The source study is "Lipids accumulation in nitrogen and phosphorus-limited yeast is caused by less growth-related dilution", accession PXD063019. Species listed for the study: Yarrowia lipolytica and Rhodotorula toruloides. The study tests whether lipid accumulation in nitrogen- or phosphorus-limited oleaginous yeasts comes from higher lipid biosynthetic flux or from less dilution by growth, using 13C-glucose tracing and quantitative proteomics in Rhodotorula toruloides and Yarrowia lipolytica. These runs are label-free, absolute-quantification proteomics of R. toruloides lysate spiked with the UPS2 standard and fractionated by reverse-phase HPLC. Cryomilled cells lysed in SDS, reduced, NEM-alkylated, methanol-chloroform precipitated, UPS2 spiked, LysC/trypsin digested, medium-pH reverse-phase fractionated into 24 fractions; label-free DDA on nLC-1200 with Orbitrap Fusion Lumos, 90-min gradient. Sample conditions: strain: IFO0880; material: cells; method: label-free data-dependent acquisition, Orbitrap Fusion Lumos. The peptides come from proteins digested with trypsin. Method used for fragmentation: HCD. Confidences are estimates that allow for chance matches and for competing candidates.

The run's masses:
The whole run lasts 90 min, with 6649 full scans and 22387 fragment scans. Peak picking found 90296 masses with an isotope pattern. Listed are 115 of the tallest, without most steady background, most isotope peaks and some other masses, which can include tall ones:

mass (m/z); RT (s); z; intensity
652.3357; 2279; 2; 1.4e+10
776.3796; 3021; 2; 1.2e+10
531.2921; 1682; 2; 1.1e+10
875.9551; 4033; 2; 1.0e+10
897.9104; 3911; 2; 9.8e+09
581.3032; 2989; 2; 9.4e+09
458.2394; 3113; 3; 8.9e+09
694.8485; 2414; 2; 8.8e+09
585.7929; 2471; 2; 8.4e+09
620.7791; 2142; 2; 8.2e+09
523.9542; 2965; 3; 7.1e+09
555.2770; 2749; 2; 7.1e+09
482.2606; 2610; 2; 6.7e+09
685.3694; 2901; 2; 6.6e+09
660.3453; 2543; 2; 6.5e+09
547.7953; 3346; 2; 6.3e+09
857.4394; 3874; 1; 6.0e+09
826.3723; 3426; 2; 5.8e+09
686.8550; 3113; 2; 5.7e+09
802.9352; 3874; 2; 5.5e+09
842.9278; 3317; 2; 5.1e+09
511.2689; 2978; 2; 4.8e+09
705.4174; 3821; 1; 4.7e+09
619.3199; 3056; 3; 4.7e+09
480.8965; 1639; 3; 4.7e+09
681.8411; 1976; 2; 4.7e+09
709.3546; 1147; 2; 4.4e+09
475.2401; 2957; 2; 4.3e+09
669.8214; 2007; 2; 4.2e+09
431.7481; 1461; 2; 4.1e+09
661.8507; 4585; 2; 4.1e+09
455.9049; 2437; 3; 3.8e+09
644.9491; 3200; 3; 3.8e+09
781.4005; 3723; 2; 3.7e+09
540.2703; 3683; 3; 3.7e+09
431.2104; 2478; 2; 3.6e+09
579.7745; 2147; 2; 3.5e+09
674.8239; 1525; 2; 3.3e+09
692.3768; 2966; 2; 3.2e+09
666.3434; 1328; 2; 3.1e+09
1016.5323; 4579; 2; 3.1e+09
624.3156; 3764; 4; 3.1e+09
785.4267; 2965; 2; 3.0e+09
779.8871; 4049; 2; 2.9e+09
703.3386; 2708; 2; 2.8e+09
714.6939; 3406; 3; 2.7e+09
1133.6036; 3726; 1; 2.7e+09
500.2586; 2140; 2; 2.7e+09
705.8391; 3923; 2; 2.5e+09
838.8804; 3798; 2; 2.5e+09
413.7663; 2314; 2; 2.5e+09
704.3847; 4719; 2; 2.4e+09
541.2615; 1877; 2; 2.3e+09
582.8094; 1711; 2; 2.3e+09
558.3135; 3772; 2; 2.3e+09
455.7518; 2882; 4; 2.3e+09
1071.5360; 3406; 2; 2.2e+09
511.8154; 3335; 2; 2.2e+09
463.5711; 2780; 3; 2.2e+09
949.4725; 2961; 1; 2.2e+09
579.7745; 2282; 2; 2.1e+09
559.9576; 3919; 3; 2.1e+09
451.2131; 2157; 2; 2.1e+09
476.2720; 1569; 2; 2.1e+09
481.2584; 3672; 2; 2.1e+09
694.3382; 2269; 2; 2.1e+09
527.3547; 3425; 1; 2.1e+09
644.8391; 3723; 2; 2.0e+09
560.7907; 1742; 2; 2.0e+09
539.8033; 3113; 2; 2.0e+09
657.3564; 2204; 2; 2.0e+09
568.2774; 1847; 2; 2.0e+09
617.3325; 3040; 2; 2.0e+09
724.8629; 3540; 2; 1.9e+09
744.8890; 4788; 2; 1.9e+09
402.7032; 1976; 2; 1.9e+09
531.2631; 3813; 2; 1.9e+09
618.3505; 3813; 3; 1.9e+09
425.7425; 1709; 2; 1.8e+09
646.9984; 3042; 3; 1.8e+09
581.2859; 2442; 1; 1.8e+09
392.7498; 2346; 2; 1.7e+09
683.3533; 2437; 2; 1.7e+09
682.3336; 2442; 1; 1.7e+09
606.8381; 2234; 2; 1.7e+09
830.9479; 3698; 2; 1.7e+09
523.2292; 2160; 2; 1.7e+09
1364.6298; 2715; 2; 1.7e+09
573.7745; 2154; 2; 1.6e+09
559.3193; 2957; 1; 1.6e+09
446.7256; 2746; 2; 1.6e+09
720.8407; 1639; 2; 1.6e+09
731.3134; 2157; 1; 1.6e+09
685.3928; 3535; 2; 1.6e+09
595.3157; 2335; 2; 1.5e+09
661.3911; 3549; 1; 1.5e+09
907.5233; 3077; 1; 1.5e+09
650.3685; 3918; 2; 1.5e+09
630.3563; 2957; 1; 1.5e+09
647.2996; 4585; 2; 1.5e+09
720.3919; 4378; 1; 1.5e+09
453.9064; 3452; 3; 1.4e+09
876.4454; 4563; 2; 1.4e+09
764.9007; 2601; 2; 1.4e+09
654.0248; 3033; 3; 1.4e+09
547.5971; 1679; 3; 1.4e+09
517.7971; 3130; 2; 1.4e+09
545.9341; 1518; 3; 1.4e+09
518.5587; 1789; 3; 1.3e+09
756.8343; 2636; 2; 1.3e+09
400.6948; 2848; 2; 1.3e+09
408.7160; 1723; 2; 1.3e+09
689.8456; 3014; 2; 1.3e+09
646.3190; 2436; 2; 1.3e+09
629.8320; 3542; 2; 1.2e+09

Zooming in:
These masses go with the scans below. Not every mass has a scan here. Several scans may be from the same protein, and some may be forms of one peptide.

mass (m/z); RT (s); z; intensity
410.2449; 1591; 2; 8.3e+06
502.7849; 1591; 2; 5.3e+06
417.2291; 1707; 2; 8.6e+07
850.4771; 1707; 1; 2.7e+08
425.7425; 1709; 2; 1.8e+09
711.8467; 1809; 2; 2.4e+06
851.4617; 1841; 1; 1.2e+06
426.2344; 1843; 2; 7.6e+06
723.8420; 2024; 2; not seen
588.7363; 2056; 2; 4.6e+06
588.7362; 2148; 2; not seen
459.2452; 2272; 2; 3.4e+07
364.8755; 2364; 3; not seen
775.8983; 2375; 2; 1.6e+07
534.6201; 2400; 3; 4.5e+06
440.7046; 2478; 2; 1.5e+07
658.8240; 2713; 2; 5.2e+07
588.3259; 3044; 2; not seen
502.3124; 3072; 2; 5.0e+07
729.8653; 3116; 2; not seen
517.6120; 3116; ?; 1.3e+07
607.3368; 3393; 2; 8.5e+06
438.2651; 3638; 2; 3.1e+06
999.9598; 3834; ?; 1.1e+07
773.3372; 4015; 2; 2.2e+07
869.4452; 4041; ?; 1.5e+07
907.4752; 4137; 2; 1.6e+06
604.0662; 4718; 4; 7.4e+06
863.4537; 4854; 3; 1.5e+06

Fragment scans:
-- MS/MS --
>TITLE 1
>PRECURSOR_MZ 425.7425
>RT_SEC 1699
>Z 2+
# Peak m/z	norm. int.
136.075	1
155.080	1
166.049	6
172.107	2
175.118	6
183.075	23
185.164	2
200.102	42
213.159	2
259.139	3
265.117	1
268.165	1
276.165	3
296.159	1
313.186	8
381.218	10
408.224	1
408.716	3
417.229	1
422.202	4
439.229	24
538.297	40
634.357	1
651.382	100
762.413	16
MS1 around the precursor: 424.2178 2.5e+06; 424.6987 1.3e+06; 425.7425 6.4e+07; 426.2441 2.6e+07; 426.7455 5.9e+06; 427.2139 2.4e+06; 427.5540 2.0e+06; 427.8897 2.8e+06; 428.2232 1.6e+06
Rank 1: AQLVYTR [very strong, 99%]
Explained peaks:
175.118 y1 +R
276.165 y2 +T
439.229 y3 +Y
538.297 y4 +V
651.382 y5 +L
200.102 b2 +AQ
313.186 b3 +L
259.139 y2-NH3
422.202 y3-NH3
634.357 y5-NH3
762.413 y6-NH3
381.218 y6-H2O^2
183.075 b2-NH3
296.159 b3-NH3
172.107 a2
417.229 prec-NH3^2
185.164 int(LV-CO)
213.159 int(LV)
265.117 int(YT)
136.075 immonium Y

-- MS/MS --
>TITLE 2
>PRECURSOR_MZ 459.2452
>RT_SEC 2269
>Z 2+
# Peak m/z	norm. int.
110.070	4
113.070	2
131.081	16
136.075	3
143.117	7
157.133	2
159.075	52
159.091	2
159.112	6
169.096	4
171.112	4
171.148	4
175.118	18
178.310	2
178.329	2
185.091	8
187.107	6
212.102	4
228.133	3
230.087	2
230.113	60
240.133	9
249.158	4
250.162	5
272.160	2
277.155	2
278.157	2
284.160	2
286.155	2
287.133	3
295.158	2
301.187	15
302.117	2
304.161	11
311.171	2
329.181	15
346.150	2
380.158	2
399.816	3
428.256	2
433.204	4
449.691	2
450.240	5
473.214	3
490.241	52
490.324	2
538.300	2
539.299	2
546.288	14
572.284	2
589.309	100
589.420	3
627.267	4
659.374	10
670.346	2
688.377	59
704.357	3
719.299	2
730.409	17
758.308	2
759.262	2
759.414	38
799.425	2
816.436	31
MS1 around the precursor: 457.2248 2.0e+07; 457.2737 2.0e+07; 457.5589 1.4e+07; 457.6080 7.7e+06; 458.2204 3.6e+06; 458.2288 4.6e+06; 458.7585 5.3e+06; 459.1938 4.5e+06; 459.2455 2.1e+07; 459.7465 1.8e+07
Rank 1: TGAVVWER [very strong, 99%]
Explained peaks:
175.118 y1 +R
304.161 y2 +E
490.241 y3 +W
589.309 y4 +V
295.158 y4^2
688.377 y5 +V
759.414 y6 +A
816.436 y7 +G
159.075 b2 +TG
230.113 b3 +A
329.181 b4 +V
287.133 y2-NH3
473.214 y3-NH3
572.284 y4-NH3
212.102 b3-H2O
311.171 b4-H2O
131.081 a2
301.187 a4
450.240 prec-H2O^2
143.117 int(AV-CO)
171.112 int(AV)
228.133 int(GAV)
286.155 int(VW)
159.091 immonium W

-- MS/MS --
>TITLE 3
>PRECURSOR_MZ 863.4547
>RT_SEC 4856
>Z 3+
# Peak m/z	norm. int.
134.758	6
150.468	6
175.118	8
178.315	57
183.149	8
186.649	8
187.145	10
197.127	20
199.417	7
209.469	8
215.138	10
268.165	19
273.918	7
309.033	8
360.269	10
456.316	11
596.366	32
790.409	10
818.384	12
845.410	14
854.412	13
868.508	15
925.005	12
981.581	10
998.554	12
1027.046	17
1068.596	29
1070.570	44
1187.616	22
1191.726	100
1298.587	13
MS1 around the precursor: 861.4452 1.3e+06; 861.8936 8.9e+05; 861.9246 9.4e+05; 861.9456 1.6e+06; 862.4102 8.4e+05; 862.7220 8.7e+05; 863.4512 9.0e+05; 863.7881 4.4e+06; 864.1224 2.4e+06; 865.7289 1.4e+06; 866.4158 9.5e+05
Rank 1: ITAYSGFGNNSEGVPLLFQHPIVK [strong, 90%]
Explained peaks:
456.316 y4
868.508 y7 +FQH
981.581 y8 +L
1191.726 y10 +PL
596.366 y10^2
925.005 y17^2
998.554 y18^2 +F
1027.046 y19^2 +G
1070.570 y20^2 +S
1187.616 y22^2 +AY
215.138 b2 +IT
1298.587 b13
197.127 b2-H2O
268.165 b3-H2O
187.145 a2

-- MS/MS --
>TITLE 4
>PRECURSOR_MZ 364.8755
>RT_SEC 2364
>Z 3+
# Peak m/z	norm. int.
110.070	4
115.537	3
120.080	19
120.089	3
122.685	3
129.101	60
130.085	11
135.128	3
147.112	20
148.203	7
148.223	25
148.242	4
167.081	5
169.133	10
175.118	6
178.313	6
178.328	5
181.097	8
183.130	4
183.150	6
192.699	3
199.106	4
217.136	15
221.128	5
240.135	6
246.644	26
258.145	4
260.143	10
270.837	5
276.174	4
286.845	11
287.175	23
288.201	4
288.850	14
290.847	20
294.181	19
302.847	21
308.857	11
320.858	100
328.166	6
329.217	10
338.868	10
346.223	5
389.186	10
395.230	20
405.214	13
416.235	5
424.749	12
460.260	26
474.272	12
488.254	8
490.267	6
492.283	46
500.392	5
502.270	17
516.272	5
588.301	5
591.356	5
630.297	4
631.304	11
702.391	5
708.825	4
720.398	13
Rank 1: IMKEVPTFK [very strong, 99%]
Explained peaks:
147.112 y1 +K
294.181 y2 +F
395.230 y3 +T
492.283 y4 +P
246.644 y4^2
591.356 y5 +V
720.398 y6 +E
424.749 y7^2 +K
490.267 y8^2 +M
502.270 b4
129.101 y1-H2O
130.085 y1-NH3
474.272 y4-H2O
287.175 y5-H2O^2
702.391 y6-H2O
416.235 y7-NH3^2
217.136 a2
389.186 int(MKE)
488.254 int(MKEV)
120.080 immonium F

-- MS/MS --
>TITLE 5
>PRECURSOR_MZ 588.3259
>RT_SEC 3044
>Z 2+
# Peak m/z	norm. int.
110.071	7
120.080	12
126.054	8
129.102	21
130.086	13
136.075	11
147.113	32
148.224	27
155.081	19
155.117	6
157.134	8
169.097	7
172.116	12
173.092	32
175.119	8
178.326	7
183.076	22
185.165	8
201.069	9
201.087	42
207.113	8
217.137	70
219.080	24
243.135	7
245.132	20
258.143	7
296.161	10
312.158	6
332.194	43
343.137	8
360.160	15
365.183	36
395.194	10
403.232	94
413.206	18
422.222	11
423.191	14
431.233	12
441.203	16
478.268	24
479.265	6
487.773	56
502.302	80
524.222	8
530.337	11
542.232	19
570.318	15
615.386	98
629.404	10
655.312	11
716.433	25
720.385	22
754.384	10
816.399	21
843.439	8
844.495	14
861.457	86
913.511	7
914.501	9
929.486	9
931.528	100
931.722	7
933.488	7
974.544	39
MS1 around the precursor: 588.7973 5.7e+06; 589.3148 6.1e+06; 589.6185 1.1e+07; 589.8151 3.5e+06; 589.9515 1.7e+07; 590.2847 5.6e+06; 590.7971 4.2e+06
Rank 1: MISQSVLIER [very strong, 99%]
Explained peaks:
175.119 y1 +R
530.337 y4 +LIE
629.404 y5 +V
716.433 y6 +S
844.495 y7 +Q
931.528 y8 +S
245.132 b2 +MI
913.511 y8-H2O
914.501 y8-NH3
217.137 a2

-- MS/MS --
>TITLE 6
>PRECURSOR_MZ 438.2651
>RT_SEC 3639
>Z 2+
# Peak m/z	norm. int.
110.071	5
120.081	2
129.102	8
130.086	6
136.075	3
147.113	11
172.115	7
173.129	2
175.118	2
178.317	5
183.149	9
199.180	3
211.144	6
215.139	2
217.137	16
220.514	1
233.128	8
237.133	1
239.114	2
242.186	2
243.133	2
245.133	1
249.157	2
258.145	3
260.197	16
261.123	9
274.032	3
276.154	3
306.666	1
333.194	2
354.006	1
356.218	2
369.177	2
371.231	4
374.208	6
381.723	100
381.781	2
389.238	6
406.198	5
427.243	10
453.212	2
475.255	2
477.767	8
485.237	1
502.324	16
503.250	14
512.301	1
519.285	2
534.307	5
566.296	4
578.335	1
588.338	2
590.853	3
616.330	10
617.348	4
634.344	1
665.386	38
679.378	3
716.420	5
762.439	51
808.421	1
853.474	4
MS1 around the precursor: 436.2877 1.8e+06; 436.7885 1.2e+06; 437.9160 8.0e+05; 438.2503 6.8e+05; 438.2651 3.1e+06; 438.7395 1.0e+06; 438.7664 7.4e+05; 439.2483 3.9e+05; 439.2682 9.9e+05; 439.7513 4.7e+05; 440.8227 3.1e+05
Rank 1: LPYIELK [very strong, 99%]
Explained peaks:
147.113 y1 +K
260.197 y2 +L
389.238 y3 +E
502.324 y4 +I
665.386 y5 +Y
333.194 y5^2
762.439 y6 +P
381.723 y6^2
211.144 b2 +LP
374.208 b3 +Y
616.330 b5 +IE
129.102 y1-H2O
130.086 y1-NH3
242.186 y2-H2O
371.231 y3-H2O
183.149 a2
588.338 a5
215.139 int(IE-CO)
233.128 int(PY-CO)
243.133 int(IE)
261.123 int(PY)
356.218 int(IEL)
406.198 int(YIE)
503.250 int(PYIE)
136.075 immonium Y

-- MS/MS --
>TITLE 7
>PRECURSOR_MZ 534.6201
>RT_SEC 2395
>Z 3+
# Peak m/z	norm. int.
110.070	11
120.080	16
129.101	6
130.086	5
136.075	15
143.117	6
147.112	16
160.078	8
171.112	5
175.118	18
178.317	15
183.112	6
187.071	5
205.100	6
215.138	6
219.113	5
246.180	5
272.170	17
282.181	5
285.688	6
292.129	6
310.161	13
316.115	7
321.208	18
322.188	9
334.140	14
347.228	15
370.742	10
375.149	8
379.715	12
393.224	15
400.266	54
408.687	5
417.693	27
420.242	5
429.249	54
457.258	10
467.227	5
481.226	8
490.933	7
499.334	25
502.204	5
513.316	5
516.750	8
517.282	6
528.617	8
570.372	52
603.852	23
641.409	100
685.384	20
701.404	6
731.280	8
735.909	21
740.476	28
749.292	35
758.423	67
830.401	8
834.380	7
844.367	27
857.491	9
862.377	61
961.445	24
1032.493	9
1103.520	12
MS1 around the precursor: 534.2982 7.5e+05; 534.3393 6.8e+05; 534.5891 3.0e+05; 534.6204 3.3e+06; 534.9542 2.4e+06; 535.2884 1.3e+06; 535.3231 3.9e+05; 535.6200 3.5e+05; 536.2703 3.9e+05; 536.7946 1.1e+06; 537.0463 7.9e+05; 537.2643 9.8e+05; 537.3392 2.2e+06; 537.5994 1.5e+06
Rank 1: MTYHDTIVAAVPRK [very strong, 99%]
Explained peaks:
147.112 y1 +K
400.266 y3 +PR
499.334 y4 +V
570.372 y5 +A
285.688 y5^2
641.409 y6 +A
321.208 y6^2
740.476 y7 +V
370.742 y7^2
603.852 y11^2
685.384 y12^2 +Y
457.258 y12^3
735.909 y13^2 +T
749.292 b6
375.149 b6^2
862.377 b7 +I
961.445 b8 +V
481.226 b8^2
516.750 b9^2 +A
1103.520 b10 +A
129.101 y1-H2O
130.086 y1-NH3
731.280 b6-H2O
844.367 b7-H2O
205.100 a2
834.380 a7
528.617 prec-H2O^3
143.117 int(VA-CO)
171.112 int(VA)
215.138 int(TI)
467.227 int(HDTI)
110.070 immonium H
136.075 immonium Y

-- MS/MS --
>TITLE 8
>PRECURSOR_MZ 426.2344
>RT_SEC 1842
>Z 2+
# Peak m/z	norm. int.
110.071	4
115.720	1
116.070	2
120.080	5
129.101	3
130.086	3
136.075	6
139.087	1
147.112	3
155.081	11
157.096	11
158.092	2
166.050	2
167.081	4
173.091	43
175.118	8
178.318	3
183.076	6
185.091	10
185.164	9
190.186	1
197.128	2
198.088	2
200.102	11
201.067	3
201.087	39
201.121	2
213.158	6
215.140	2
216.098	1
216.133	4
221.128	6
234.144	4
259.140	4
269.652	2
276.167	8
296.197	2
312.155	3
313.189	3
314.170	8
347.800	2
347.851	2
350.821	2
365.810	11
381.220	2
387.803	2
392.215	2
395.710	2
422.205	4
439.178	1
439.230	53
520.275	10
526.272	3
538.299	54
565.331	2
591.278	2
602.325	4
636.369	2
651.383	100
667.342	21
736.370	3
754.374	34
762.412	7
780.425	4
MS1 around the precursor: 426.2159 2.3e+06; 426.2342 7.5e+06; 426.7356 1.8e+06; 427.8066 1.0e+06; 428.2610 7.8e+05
Compared with scan 1, this peptide measures about 0.98 Da heavier. The peaks in common include that scan's y1, y2, y3, y4 and y5. Shifted by that mass: scan 1's b2 to 201.087, b3 to 314.170.
Rank 1: AQ(deam)LVYTR [very strong, 99%]
Explained peaks:
175.118 y1 +R
276.167 y2 +T
439.230 y3 +Y
538.299 y4 +V
269.652 y4^2
651.383 y5 +L
780.425 y6 +Q(deam)
201.087 b2 +AQ(deam)
314.170 b3 +L
158.092 y1-NH3
259.140 y2-NH3
422.205 y3-NH3
762.412 y6-H2O
183.076 b2-H2O
173.091 a2
185.164 int(LV-CO)
213.158 int(LV)
136.075 immonium Y

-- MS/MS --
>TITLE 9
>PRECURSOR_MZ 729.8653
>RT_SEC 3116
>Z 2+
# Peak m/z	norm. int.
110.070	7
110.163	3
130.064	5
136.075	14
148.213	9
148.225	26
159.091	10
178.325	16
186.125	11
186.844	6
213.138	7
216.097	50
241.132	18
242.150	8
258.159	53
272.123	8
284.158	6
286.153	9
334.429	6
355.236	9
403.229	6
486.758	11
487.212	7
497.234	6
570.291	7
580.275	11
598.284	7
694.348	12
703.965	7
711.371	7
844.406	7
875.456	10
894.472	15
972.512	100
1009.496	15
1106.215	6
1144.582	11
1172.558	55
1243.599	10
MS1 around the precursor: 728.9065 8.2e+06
Rank 1: TNVGDPPFIDNAAK [strong, 85%]
Explained peaks:
403.229 y4
875.456 y8
972.512 y9 +P
486.758 y9^2
216.097 b2 +TN
487.212 b5 +VGD
272.123 int(VGD)
570.291 int(PPFID)

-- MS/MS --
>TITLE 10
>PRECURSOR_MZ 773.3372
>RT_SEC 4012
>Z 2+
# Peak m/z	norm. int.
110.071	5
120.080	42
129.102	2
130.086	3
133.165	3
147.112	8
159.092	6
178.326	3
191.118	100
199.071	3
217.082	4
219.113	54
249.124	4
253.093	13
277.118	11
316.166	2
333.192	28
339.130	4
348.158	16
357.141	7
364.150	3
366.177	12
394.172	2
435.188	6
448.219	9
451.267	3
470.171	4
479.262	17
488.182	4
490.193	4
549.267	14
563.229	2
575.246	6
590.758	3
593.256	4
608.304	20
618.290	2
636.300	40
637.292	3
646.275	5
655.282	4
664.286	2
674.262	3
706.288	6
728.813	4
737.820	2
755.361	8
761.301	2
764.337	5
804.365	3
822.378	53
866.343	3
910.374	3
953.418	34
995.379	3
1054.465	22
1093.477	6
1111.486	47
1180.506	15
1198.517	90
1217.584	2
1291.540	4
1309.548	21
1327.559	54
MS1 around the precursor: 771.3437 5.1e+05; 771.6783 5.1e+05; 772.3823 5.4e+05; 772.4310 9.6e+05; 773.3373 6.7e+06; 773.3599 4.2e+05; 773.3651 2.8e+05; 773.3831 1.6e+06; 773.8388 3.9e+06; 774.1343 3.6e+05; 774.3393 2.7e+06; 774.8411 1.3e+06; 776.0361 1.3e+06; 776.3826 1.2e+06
Rank 1: AFESGTMWSTDWK [very strong, 99%]
Explained peaks:
147.112 y1 +K
333.192 y2 +W
448.219 y3 +D
549.267 y4 +T
636.300 y5 +S
822.378 y6 +W
953.418 y7 +M
1054.465 y8 +T
1111.486 y9 +G
1198.517 y10 +S
1327.559 y11 +E
664.286 y11^2
737.820 y12^2 +F
219.113 b2 +AF
348.158 b3 +E
435.188 b4 +S
593.256 b6 +GT
910.374 b8 +MW
129.102 y1-H2O
130.086 y1-NH3
316.166 y2-NH3
618.290 y5-H2O
804.365 y6-H2O
1093.477 y9-H2O
1180.506 y10-H2O
590.758 y10-H2O^2
1309.548 y11-H2O
655.282 y11-H2O^2
728.813 y12-H2O^2
575.246 b6-H2O
706.288 b7-H2O
191.118 a2
764.337 prec-H2O^2
199.071 int(ES-H2O)
217.082 int(ES)
249.124 int(FE-CO)
277.118 int(FE)
364.150 int(FES)
490.193 int(WSTD)
120.080 immonium F
159.092 immonium W

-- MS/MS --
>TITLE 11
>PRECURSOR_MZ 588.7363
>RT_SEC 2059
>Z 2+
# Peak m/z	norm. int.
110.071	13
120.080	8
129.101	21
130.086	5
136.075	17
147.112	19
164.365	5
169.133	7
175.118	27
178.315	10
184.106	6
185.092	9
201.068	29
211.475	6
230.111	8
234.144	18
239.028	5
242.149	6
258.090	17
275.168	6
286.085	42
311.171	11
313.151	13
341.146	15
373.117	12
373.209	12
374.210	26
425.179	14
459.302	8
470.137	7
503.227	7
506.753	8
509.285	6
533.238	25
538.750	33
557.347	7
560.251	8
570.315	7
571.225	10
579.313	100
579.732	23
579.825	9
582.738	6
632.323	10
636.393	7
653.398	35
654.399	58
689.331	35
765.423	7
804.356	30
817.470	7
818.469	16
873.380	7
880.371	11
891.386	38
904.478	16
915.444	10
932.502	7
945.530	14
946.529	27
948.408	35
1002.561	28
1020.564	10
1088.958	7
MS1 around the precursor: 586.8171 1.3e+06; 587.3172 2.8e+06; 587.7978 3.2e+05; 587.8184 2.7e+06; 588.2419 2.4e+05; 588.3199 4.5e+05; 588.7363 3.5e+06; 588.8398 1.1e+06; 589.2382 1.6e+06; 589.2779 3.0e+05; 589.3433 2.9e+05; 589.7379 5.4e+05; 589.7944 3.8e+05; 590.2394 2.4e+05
Rank 1: C(nem)GSDGVC(nem)ASK [very strong, 99%]
Explained peaks:
147.112 y1 +K
234.144 y2 +S
533.238 y4 +C(nem)A
689.331 y6 +GV
804.356 y7 +D
891.386 y8 +S
948.408 y9 +G
286.085 b2 +C(nem)G
373.117 b3 +S
129.101 y1-H2O
130.086 y1-NH3
873.380 y8-H2O
470.137 b4-H2O
201.068 a1
258.090 a2
579.732 prec-H2O^2

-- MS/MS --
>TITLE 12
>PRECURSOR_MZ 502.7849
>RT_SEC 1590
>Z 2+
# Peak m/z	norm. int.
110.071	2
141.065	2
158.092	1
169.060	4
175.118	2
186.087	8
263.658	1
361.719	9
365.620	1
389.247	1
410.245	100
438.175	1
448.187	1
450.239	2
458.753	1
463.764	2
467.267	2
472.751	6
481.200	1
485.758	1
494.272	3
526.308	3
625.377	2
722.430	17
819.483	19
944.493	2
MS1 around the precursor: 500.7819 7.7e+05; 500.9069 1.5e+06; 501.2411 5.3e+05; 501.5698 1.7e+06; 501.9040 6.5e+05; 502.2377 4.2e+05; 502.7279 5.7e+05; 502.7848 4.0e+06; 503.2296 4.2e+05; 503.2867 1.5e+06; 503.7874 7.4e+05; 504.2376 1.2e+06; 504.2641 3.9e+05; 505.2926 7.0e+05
Rank 1: ANPPVHLTR [very strong, 99%]
Explained peaks:
175.118 y1 +R
389.247 y3 +LT
526.308 y4 +H
263.658 y4^2
625.377 y5 +V
722.430 y6 +P
361.719 y6^2
819.483 y7 +P
410.245 y7^2
467.267 y8^2 +N
186.087 b2 +AN
458.753 y8-NH3^2
169.060 b2-NH3
158.092 a2
494.272 prec-NH3^2
110.071 immonium H

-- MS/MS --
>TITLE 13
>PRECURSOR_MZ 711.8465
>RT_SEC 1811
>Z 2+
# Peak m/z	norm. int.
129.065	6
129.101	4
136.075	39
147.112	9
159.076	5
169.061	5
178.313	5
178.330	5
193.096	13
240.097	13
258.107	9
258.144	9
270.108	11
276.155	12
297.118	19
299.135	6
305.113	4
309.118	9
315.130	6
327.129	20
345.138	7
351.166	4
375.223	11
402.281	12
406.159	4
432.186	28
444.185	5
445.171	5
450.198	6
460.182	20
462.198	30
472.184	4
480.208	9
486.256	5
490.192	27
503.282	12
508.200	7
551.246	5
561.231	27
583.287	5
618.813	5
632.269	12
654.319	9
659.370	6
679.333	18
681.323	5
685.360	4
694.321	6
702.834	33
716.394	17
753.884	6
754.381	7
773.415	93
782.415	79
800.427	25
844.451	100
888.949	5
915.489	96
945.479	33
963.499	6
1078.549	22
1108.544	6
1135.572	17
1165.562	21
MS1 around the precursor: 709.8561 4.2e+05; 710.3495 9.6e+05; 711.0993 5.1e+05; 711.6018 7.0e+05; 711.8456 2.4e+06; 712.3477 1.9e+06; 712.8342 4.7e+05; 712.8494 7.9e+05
Rank 1: EGTGYAAGGGVQVEK [very strong, 99%]
Explained peaks:
147.112 y1 +K
276.155 y2 +E
375.223 y3 +V
503.282 y4 +Q
659.370 y6 +GV
716.394 y7 +G
773.415 y8 +G
844.451 y9 +A
915.489 y10 +A
1078.549 y11 +Y
1135.572 y12 +G
618.813 y13^2 +T
345.138 b4
508.200 b5 +Y
129.101 y1-H2O
258.144 y2-H2O
486.256 y4-NH3
169.061 b2-H2O
270.108 b3-H2O
327.129 b4-H2O
490.192 b5-H2O
561.231 b6-H2O
632.269 b7-H2O
159.076 a2
480.208 a5
702.834 prec-H2O^2
129.065 int(AG)
136.075 immonium Y

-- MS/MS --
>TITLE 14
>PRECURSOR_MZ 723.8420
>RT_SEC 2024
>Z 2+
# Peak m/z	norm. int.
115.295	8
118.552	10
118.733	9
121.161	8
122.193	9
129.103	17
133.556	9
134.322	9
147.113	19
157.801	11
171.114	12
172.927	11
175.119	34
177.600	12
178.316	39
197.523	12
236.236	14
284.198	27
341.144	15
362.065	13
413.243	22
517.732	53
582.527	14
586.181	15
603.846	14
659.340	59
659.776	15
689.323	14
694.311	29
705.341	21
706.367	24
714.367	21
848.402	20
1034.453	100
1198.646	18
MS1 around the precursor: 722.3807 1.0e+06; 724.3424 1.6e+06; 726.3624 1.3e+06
Rank 1: VALEPQDPSEM(ox)SK [strong, 90%]
Explained peaks:
147.113 y1 +K
694.311 y6
1034.453 y9 +PQD
517.732 y9^2
171.114 b2 +VA
284.198 b3 +L
413.243 b4 +E
129.103 y1-H2O

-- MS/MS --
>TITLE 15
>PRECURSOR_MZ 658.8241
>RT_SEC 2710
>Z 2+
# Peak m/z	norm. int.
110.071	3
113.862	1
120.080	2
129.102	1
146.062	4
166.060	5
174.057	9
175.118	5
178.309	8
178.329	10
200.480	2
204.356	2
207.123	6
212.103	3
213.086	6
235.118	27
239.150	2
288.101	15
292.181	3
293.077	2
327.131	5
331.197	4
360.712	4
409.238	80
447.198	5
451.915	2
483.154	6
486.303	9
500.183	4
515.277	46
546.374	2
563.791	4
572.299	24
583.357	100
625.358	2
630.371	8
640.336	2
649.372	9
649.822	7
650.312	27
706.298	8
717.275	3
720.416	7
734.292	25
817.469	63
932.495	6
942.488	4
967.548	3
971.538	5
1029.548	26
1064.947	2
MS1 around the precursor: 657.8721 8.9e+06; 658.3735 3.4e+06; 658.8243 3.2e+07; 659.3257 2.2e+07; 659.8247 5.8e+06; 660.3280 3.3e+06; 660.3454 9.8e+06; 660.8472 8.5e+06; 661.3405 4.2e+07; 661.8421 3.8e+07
Rank 1: (ac)-MNPDPHPPLTR [very strong, 99%]
Explained peaks:
175.118 y1 +R
486.303 y4 +PLT
583.357 y5 +P
292.181 y5^2
720.416 y6 +H
360.712 y6^2
817.469 y7 +P
409.238 y7^2
932.495 y8 +D
1029.548 y9 +P
515.277 y9^2
572.299 y10^2 +N
174.057 b1 +(ac)-M
288.101 b2 +N
500.183 b4 +PD
734.292 b6 +PH
563.791 y10-NH3^2
483.154 b4-NH3
146.062 a1
706.298 a6
649.822 prec-H2O^2
650.312 prec-NH3^2
207.123 int(PH-CO)
212.103 int(NP)
213.086 int(PD)
235.118 int(PH)
327.131 int(NPD)
447.198 int(PDPH)
110.071 immonium H

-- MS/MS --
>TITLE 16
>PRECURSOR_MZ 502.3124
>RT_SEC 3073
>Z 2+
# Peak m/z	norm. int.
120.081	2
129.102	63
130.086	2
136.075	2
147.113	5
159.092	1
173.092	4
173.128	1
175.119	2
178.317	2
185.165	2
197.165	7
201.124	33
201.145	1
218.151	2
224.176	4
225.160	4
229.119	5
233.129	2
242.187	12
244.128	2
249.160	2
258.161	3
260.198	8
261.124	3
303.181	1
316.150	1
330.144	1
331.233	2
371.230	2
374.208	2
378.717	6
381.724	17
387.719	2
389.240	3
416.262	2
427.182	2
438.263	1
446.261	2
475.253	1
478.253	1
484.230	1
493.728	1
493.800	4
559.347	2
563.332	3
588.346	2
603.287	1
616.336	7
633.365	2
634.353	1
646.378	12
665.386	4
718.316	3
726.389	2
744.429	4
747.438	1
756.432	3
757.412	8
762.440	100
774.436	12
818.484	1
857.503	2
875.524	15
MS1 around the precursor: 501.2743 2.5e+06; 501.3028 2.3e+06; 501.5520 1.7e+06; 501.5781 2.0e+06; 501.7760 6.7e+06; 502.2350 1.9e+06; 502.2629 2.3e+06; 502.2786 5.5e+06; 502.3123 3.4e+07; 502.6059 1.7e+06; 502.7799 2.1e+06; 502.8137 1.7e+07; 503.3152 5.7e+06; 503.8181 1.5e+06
Compared with scan 6, the neutral mass is about 128.09 Da heavier. The peaks in common include that scan's y1, y2, y3, y5, y6 and y6^2. Moved by the same mass: that scan's b5 to 744.429 (b6 here).
Rank 1: KLPYIELK [very strong, 99%]
Explained peaks:
147.113 y1 +K
260.198 y2 +L
389.240 y3 +E
665.386 y5 +YI
762.440 y6 +P
381.724 y6^2
875.524 y7 +L
438.263 y7^2
242.187 b2 +KL
744.429 b6
129.102 y1-H2O
130.086 y1-NH3
371.230 y3-H2O
224.176 b2-H2O
225.160 b2-NH3
493.800 prec-NH3^2
233.129 int(PY-CO)
261.124 int(PY)
374.208 int(LPY)
616.336 int(PYIEL)
136.075 immonium Y
Probably mixed in: DIQSLDLAK/2 at m/z 501.78, with y2 218.151, b2 229.119, y3 331.233, y4 446.261, y5 559.347, y6 646.378, y7 774.436

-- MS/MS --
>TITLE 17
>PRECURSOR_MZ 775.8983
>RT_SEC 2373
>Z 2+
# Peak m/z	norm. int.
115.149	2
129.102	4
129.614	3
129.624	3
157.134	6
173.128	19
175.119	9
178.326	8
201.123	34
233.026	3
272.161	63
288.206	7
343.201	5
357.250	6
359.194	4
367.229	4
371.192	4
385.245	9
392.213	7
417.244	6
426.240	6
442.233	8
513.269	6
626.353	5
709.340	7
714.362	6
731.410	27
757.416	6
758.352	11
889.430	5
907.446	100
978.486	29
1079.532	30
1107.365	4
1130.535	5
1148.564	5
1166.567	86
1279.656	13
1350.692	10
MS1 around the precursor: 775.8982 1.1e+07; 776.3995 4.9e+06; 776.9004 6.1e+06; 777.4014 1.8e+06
Rank 1: SLAISTAPTSTESASK [very strong, 99%]
Explained peaks:
392.213 y4
709.340 y7 +STE
907.446 y9 +PT
978.486 y10 +A
1079.532 y11 +T
1166.567 y12 +S
1279.656 y13 +I
1350.692 y14 +A
201.123 b2 +SL
272.161 b3 +A
385.245 b4 +I
129.102 y1-H2O
889.430 y9-H2O
1148.564 y12-H2O
367.229 b4-H2O
626.353 b7-H2O
173.128 a2
357.250 a4

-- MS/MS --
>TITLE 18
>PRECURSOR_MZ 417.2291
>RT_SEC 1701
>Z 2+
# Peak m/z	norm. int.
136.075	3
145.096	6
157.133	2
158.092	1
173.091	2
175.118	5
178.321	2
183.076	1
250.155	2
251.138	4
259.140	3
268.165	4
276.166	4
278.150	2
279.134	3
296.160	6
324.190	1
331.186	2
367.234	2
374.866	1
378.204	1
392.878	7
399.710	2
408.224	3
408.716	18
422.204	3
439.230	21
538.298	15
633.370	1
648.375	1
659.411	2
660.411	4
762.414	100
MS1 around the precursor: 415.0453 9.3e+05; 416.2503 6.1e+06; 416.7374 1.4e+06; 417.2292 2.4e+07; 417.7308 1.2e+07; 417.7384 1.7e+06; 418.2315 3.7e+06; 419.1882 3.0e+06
Compared with scan 1, this peptide measures about 17.03 Da lighter. Shared peaks include that scan's y1, y2, y3 and y4. Shifted by that mass: scan 1's b2 to 183.076, b3 to 296.160.
Rank 1: AQ(-nh3)LVYTR [moderate, 70%]
Explained peaks:
175.118 y1 +R
276.166 y2 +T
439.230 y3 +Y
538.298 y4 +V
762.414 y6 +Q(-nh3)L
183.076 b2 +AQ(-nh3)
296.160 b3 +L
158.092 y1-NH3
259.140 y2-NH3
422.204 y3-NH3
633.370 y5-H2O
278.150 b3-H2O
279.134 b3-NH3
378.204 b4-NH3
268.165 a3
408.224 prec-H2O^2
408.716 prec-NH3^2
324.190 int(Q(-nh3)LV)
136.075 immonium Y

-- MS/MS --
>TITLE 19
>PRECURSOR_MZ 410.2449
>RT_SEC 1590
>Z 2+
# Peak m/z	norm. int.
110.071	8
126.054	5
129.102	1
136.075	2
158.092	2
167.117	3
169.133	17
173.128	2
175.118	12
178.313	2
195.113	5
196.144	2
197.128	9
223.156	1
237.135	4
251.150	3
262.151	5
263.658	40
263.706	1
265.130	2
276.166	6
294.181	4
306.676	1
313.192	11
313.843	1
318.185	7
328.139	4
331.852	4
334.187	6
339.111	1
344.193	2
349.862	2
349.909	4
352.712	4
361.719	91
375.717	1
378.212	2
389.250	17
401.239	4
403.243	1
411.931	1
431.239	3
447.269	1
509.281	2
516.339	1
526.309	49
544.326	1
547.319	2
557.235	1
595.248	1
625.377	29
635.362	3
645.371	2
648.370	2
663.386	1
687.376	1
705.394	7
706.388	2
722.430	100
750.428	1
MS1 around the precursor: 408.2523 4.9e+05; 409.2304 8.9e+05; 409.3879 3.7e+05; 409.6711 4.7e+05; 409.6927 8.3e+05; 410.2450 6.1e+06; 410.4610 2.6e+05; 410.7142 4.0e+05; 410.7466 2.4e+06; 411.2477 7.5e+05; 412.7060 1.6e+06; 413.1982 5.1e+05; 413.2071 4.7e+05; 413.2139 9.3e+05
Relative to scan 12, this peptide measures about 185.08 Da lighter. The two peak together, so the shorter may have broken off the longer in the ion source. Shared peaks include scan 12's y1, y3, y4, y4^2, y5, y6 and y6^2.
Rank 1: PPVHLTR [very strong, 99%]
Explained peaks:
175.118 y1 +R
276.166 y2 +T
389.250 y3 +L
526.309 y4 +H
263.658 y4^2
625.377 y5 +V
313.192 y5^2
722.430 y6 +P
361.719 y6^2
195.113 b2 +PP
294.181 b3 +V
431.239 b4 +H
544.326 b5 +L
645.371 b6 +T
158.092 y1-NH3
509.281 y4-NH3
352.712 y6-H2O^2
167.117 a2
403.243 a4
401.239 prec-H2O^2
169.133 int(PV-CO)
197.128 int(PV)
223.156 int(HL-CO)
237.135 int(VH)
251.150 int(HL)
334.187 int(PVH)
447.269 int(PVHL)
110.071 immonium H

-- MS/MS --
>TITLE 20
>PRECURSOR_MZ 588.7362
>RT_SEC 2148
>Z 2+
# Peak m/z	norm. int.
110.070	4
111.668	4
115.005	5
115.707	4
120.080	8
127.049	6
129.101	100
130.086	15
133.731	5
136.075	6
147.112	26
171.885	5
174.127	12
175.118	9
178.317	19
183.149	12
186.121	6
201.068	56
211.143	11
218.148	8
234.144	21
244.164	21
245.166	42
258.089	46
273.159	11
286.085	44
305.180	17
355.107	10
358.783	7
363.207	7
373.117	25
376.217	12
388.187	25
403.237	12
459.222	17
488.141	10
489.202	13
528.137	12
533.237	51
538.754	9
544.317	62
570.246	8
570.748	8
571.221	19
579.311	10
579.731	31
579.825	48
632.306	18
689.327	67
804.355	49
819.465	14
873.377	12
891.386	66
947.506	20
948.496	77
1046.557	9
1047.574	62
Same precursor as scan 11. Recurring here: scan 11's b2, b3, y1, y2, y4, y6, y7 and y8.
Rank 1: C(nem)GSDGVC(nem)ASK [very strong, 99%]
Explained peaks:
147.112 y1 +K
234.144 y2 +S
305.180 y3 +A
533.237 y4 +C(nem)
632.306 y5 +V
689.327 y6 +G
804.355 y7 +D
891.386 y8 +S
286.085 b2 +C(nem)G
373.117 b3 +S
488.141 b4 +D
129.101 y1-H2O
130.086 y1-NH3
873.377 y8-H2O
355.107 b3-H2O
201.068 a1
258.089 a2
579.731 prec-H2O^2

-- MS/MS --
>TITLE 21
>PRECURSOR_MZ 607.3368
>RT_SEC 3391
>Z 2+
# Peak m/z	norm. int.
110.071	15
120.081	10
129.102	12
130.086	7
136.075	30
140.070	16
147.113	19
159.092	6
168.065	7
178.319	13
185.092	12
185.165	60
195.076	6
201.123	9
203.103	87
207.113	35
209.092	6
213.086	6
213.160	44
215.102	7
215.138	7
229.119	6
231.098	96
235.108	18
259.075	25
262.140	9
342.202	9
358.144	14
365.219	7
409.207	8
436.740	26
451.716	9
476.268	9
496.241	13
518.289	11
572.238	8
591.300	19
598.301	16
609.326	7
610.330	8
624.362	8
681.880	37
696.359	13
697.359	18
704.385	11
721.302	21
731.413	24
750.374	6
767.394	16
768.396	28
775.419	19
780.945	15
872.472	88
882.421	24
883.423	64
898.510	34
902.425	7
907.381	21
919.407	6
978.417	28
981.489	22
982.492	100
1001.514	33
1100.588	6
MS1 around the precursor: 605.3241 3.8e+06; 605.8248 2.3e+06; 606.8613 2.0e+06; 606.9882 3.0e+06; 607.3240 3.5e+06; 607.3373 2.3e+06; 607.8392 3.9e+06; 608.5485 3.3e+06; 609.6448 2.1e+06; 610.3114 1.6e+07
Rank 1: LVEPALDDTLK [very strong, 99%]
Explained peaks:
147.113 y1 +K
476.268 y4 +DTL
591.300 y5 +D
704.385 y6 +L
775.419 y7 +A
872.472 y8 +P
436.740 y8^2
1001.514 y9 +E
1100.588 y10 +V
213.160 b2 +LV
342.202 b3 +E
129.102 y1-H2O
130.086 y1-NH3
185.165 a2

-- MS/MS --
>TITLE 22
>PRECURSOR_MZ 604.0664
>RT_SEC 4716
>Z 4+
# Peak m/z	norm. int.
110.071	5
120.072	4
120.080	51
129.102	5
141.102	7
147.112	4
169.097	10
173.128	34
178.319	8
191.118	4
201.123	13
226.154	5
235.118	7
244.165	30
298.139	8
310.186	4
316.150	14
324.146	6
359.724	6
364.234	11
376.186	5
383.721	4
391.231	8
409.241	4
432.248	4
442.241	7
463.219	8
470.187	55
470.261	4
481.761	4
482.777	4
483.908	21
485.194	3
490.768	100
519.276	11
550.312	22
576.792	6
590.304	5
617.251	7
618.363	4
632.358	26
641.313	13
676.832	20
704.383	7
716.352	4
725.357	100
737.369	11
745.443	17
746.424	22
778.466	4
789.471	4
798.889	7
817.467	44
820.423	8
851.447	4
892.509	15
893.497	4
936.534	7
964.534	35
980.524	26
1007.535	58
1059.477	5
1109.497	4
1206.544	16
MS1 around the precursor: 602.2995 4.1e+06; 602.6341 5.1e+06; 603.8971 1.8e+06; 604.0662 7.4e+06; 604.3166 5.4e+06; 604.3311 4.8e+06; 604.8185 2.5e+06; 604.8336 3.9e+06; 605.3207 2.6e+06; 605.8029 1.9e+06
Rank 1: LIHWPVAFPAEGDPHQNLFPK [very strong, 99%]
Explained peaks:
147.112 y1 +K
244.165 y2 +P
391.231 y3 +F
618.363 y5 +NL
442.241 y7^2 +HQ
980.524 y8 +P
490.768 y8^2
576.792 y10^2 +GD
641.313 y11^2 +E
676.832 y12^2 +A
725.357 y13^2 +P
483.908 y13^3
798.889 y14^2 +F
364.234 b3 +LIH
550.312 b4 +W
817.467 b7 +PVA
409.241 b7^2
964.534 b8 +F
482.777 b8^2
129.102 y1-H2O
226.154 y2-H2O
716.352 y13-H2O^2
789.471 a7
141.102 int(PA-CO)
169.097 int(PA)
235.118 int(PH)
298.139 int(PAE)
324.146 int(HW)
470.187 int(PAEGD)
590.304 int(PHQNL)
737.369 int(PHQNLF)
110.071 immonium H
120.080 immonium F

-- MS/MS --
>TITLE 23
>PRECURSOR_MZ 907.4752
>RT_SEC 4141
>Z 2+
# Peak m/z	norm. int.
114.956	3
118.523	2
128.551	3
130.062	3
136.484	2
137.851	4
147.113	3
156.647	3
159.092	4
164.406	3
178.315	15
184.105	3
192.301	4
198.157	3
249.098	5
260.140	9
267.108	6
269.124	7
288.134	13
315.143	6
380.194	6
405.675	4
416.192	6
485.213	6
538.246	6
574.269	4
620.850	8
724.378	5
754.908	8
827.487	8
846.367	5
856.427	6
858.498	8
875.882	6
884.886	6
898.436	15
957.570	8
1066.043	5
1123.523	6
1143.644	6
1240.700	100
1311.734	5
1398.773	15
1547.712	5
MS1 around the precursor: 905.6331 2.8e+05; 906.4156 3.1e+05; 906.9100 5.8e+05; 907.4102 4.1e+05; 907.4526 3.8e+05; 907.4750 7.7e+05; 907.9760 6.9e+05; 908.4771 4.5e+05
Rank 1: TWQSAPGEVGNAVSVALK [strong, 90%]
Explained peaks:
147.113 y1 +K
858.498 y9
957.570 y10 +V
1143.644 y12 +GE
1240.700 y13 +P
620.850 y13^2
1311.734 y14 +A
1398.773 y15 +S
288.134 b2 +TW
416.192 b3 +Q
574.269 b5 +SA
754.908 y16-H2O^2
485.213 b4-H2O
260.140 a2
315.143 int(WQ)
159.092 immonium W

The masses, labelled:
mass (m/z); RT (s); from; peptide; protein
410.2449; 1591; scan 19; PPVHLTR; von Willebrand factor, type A domain containing protein (A0A2S9ZZF7)
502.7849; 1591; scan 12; ANPPVHLTR; von Willebrand factor, type A domain containing protein (A0A2S9ZZF7)
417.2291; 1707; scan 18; AQ(-nh3)LVYTR (uncertain); 40S ribosomal protein S25 (A0A0K3CFF0), if the peptide is right
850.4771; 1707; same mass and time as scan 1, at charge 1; AQLVYTR; 40S ribosomal protein S25 (A0A0K3CFF0)
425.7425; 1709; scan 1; AQLVYTR; 40S ribosomal protein S25 (A0A0K3CFF0)
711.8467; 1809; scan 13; EGTGYAAGGGVQVEK; Nitric oxide synthase-interacting protein zinc-finger domain-containing protein (A0A2T0AJG8)
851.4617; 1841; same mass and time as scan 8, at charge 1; AQ(deam)LVYTR; 40S ribosomal protein S25 (A0A0K3CFF0)
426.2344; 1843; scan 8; AQ(deam)LVYTR; 40S ribosomal protein S25 (A0A0K3CFF0)
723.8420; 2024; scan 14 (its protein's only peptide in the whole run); VALEPQDPSEM(ox)SK; Ribosome assembly protein 1 (A0A2T0AHK1) (rests on one peptide)
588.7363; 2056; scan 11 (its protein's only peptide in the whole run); C(nem)GSDGVC(nem)ASK; Uncharacterized protein (A0A0K3CQP6) (rests on one peptide)
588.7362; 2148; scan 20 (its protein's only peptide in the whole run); C(nem)GSDGVC(nem)ASK; Uncharacterized protein (A0A0K3CQP6) (rests on one peptide)
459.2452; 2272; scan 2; TGAVVWER; FGENESH: predicted gene_11.27 protein (A0A0K3CMG8)
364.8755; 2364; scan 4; IMKEVPTFK; 40S ribosomal protein S25 (A0A0K3CFF0)
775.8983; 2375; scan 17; SLAISTAPTSTESASK; FGENESH: predicted gene_11.27 protein (A0A0K3CMG8)
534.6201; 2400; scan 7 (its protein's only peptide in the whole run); MTYHDTIVAAVPRK; Protein phosphatase PP2A regulatory subunit B (A0A511KC36) (rests on one peptide)
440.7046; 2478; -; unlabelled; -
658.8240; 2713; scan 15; (ac)-MNPDPHPPLTR; FGENESH: predicted gene_11.27 protein (A0A0K3CMG8)
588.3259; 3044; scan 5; MISQSVLIER; 40S ribosomal protein S25 (A0A0K3CFF0)
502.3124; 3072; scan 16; KLPYIELK; Nitric oxide synthase-interacting protein zinc-finger domain-containing protein (A0A2T0AJG8)
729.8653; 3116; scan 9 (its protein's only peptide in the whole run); TNVGDPPFIDNAAK; Glutathione hydrolase (A0A0K3CRJ7) (rests on one peptide)
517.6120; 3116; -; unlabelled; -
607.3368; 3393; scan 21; LVEPALDDTLK; Xylose reductase (A0A0K3CLY8)
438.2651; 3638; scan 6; LPYIELK; Nitric oxide synthase-interacting protein zinc-finger domain-containing protein (A0A2T0AJG8)
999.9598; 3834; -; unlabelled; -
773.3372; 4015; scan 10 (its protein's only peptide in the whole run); AFESGTMWSTDWK; BY PROTMAP: gi|472583513|gb|EMS21146.1| nuclear export factor [Rhodosporidium toruloides NP11] gi|647396875|emb|CDR39524.1| RHTO0S04e06040g1_1 [Rhodosporidium toruloides] (A0A0K3C7G2) (rests on one peptide)
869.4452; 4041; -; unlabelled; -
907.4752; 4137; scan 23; TWQSAPGEVGNAVSVALK; Xylose reductase (A0A0K3CLY8)
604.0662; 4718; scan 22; LIHWPVAFPAEGDPHQNLFPK; Xylose reductase (A0A0K3CLY8)
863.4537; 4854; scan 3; ITAYSGFGNNSEGVPLLFQHPIVK; Xylose reductase (A0A0K3CLY8)

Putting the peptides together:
- Scans 1, 4, 5 and 8: 3 peptides of 40S ribosomal protein S25 (FGENESH: predicted gene_6.471, A0A0K3CFF0). These scans cover residues 87-105 and 134-140 of its 145 residues. Scan 18 may belong here too.
- Scans 2, 15 and 17: 3 peptides of FGENESH: predicted gene_11.27 protein (FGENESH: predicted gene_11.27, A0A0K3CMG8). These scans cover residues 1-11, 252-267 and 355-362 of its 383 residues.
- Scans 3, 21, 22 and 23: 4 peptides of Xylose reductase (FGENESH: predicted gene_11.74, A0A0K3CLY8). These scans cover residues 24-41, 88-98, 109-129 and 210-233 of its 326 residues.
- Scans 6, 13 and 16: 3 peptides of Nitric oxide synthase-interacting protein zinc-finger domain-containing protein (AAT19DRAFT_9221, A0A2T0AJG8). These scans cover residues 308-315 and 317-331 of its 338 residues.
- Scans 12 and 19: 2 peptides of von Willebrand factor, type A domain containing protein (AAT19DRAFT_10653, A0A2S9ZZF7). These scans cover residues 292-300 of its 349 residues.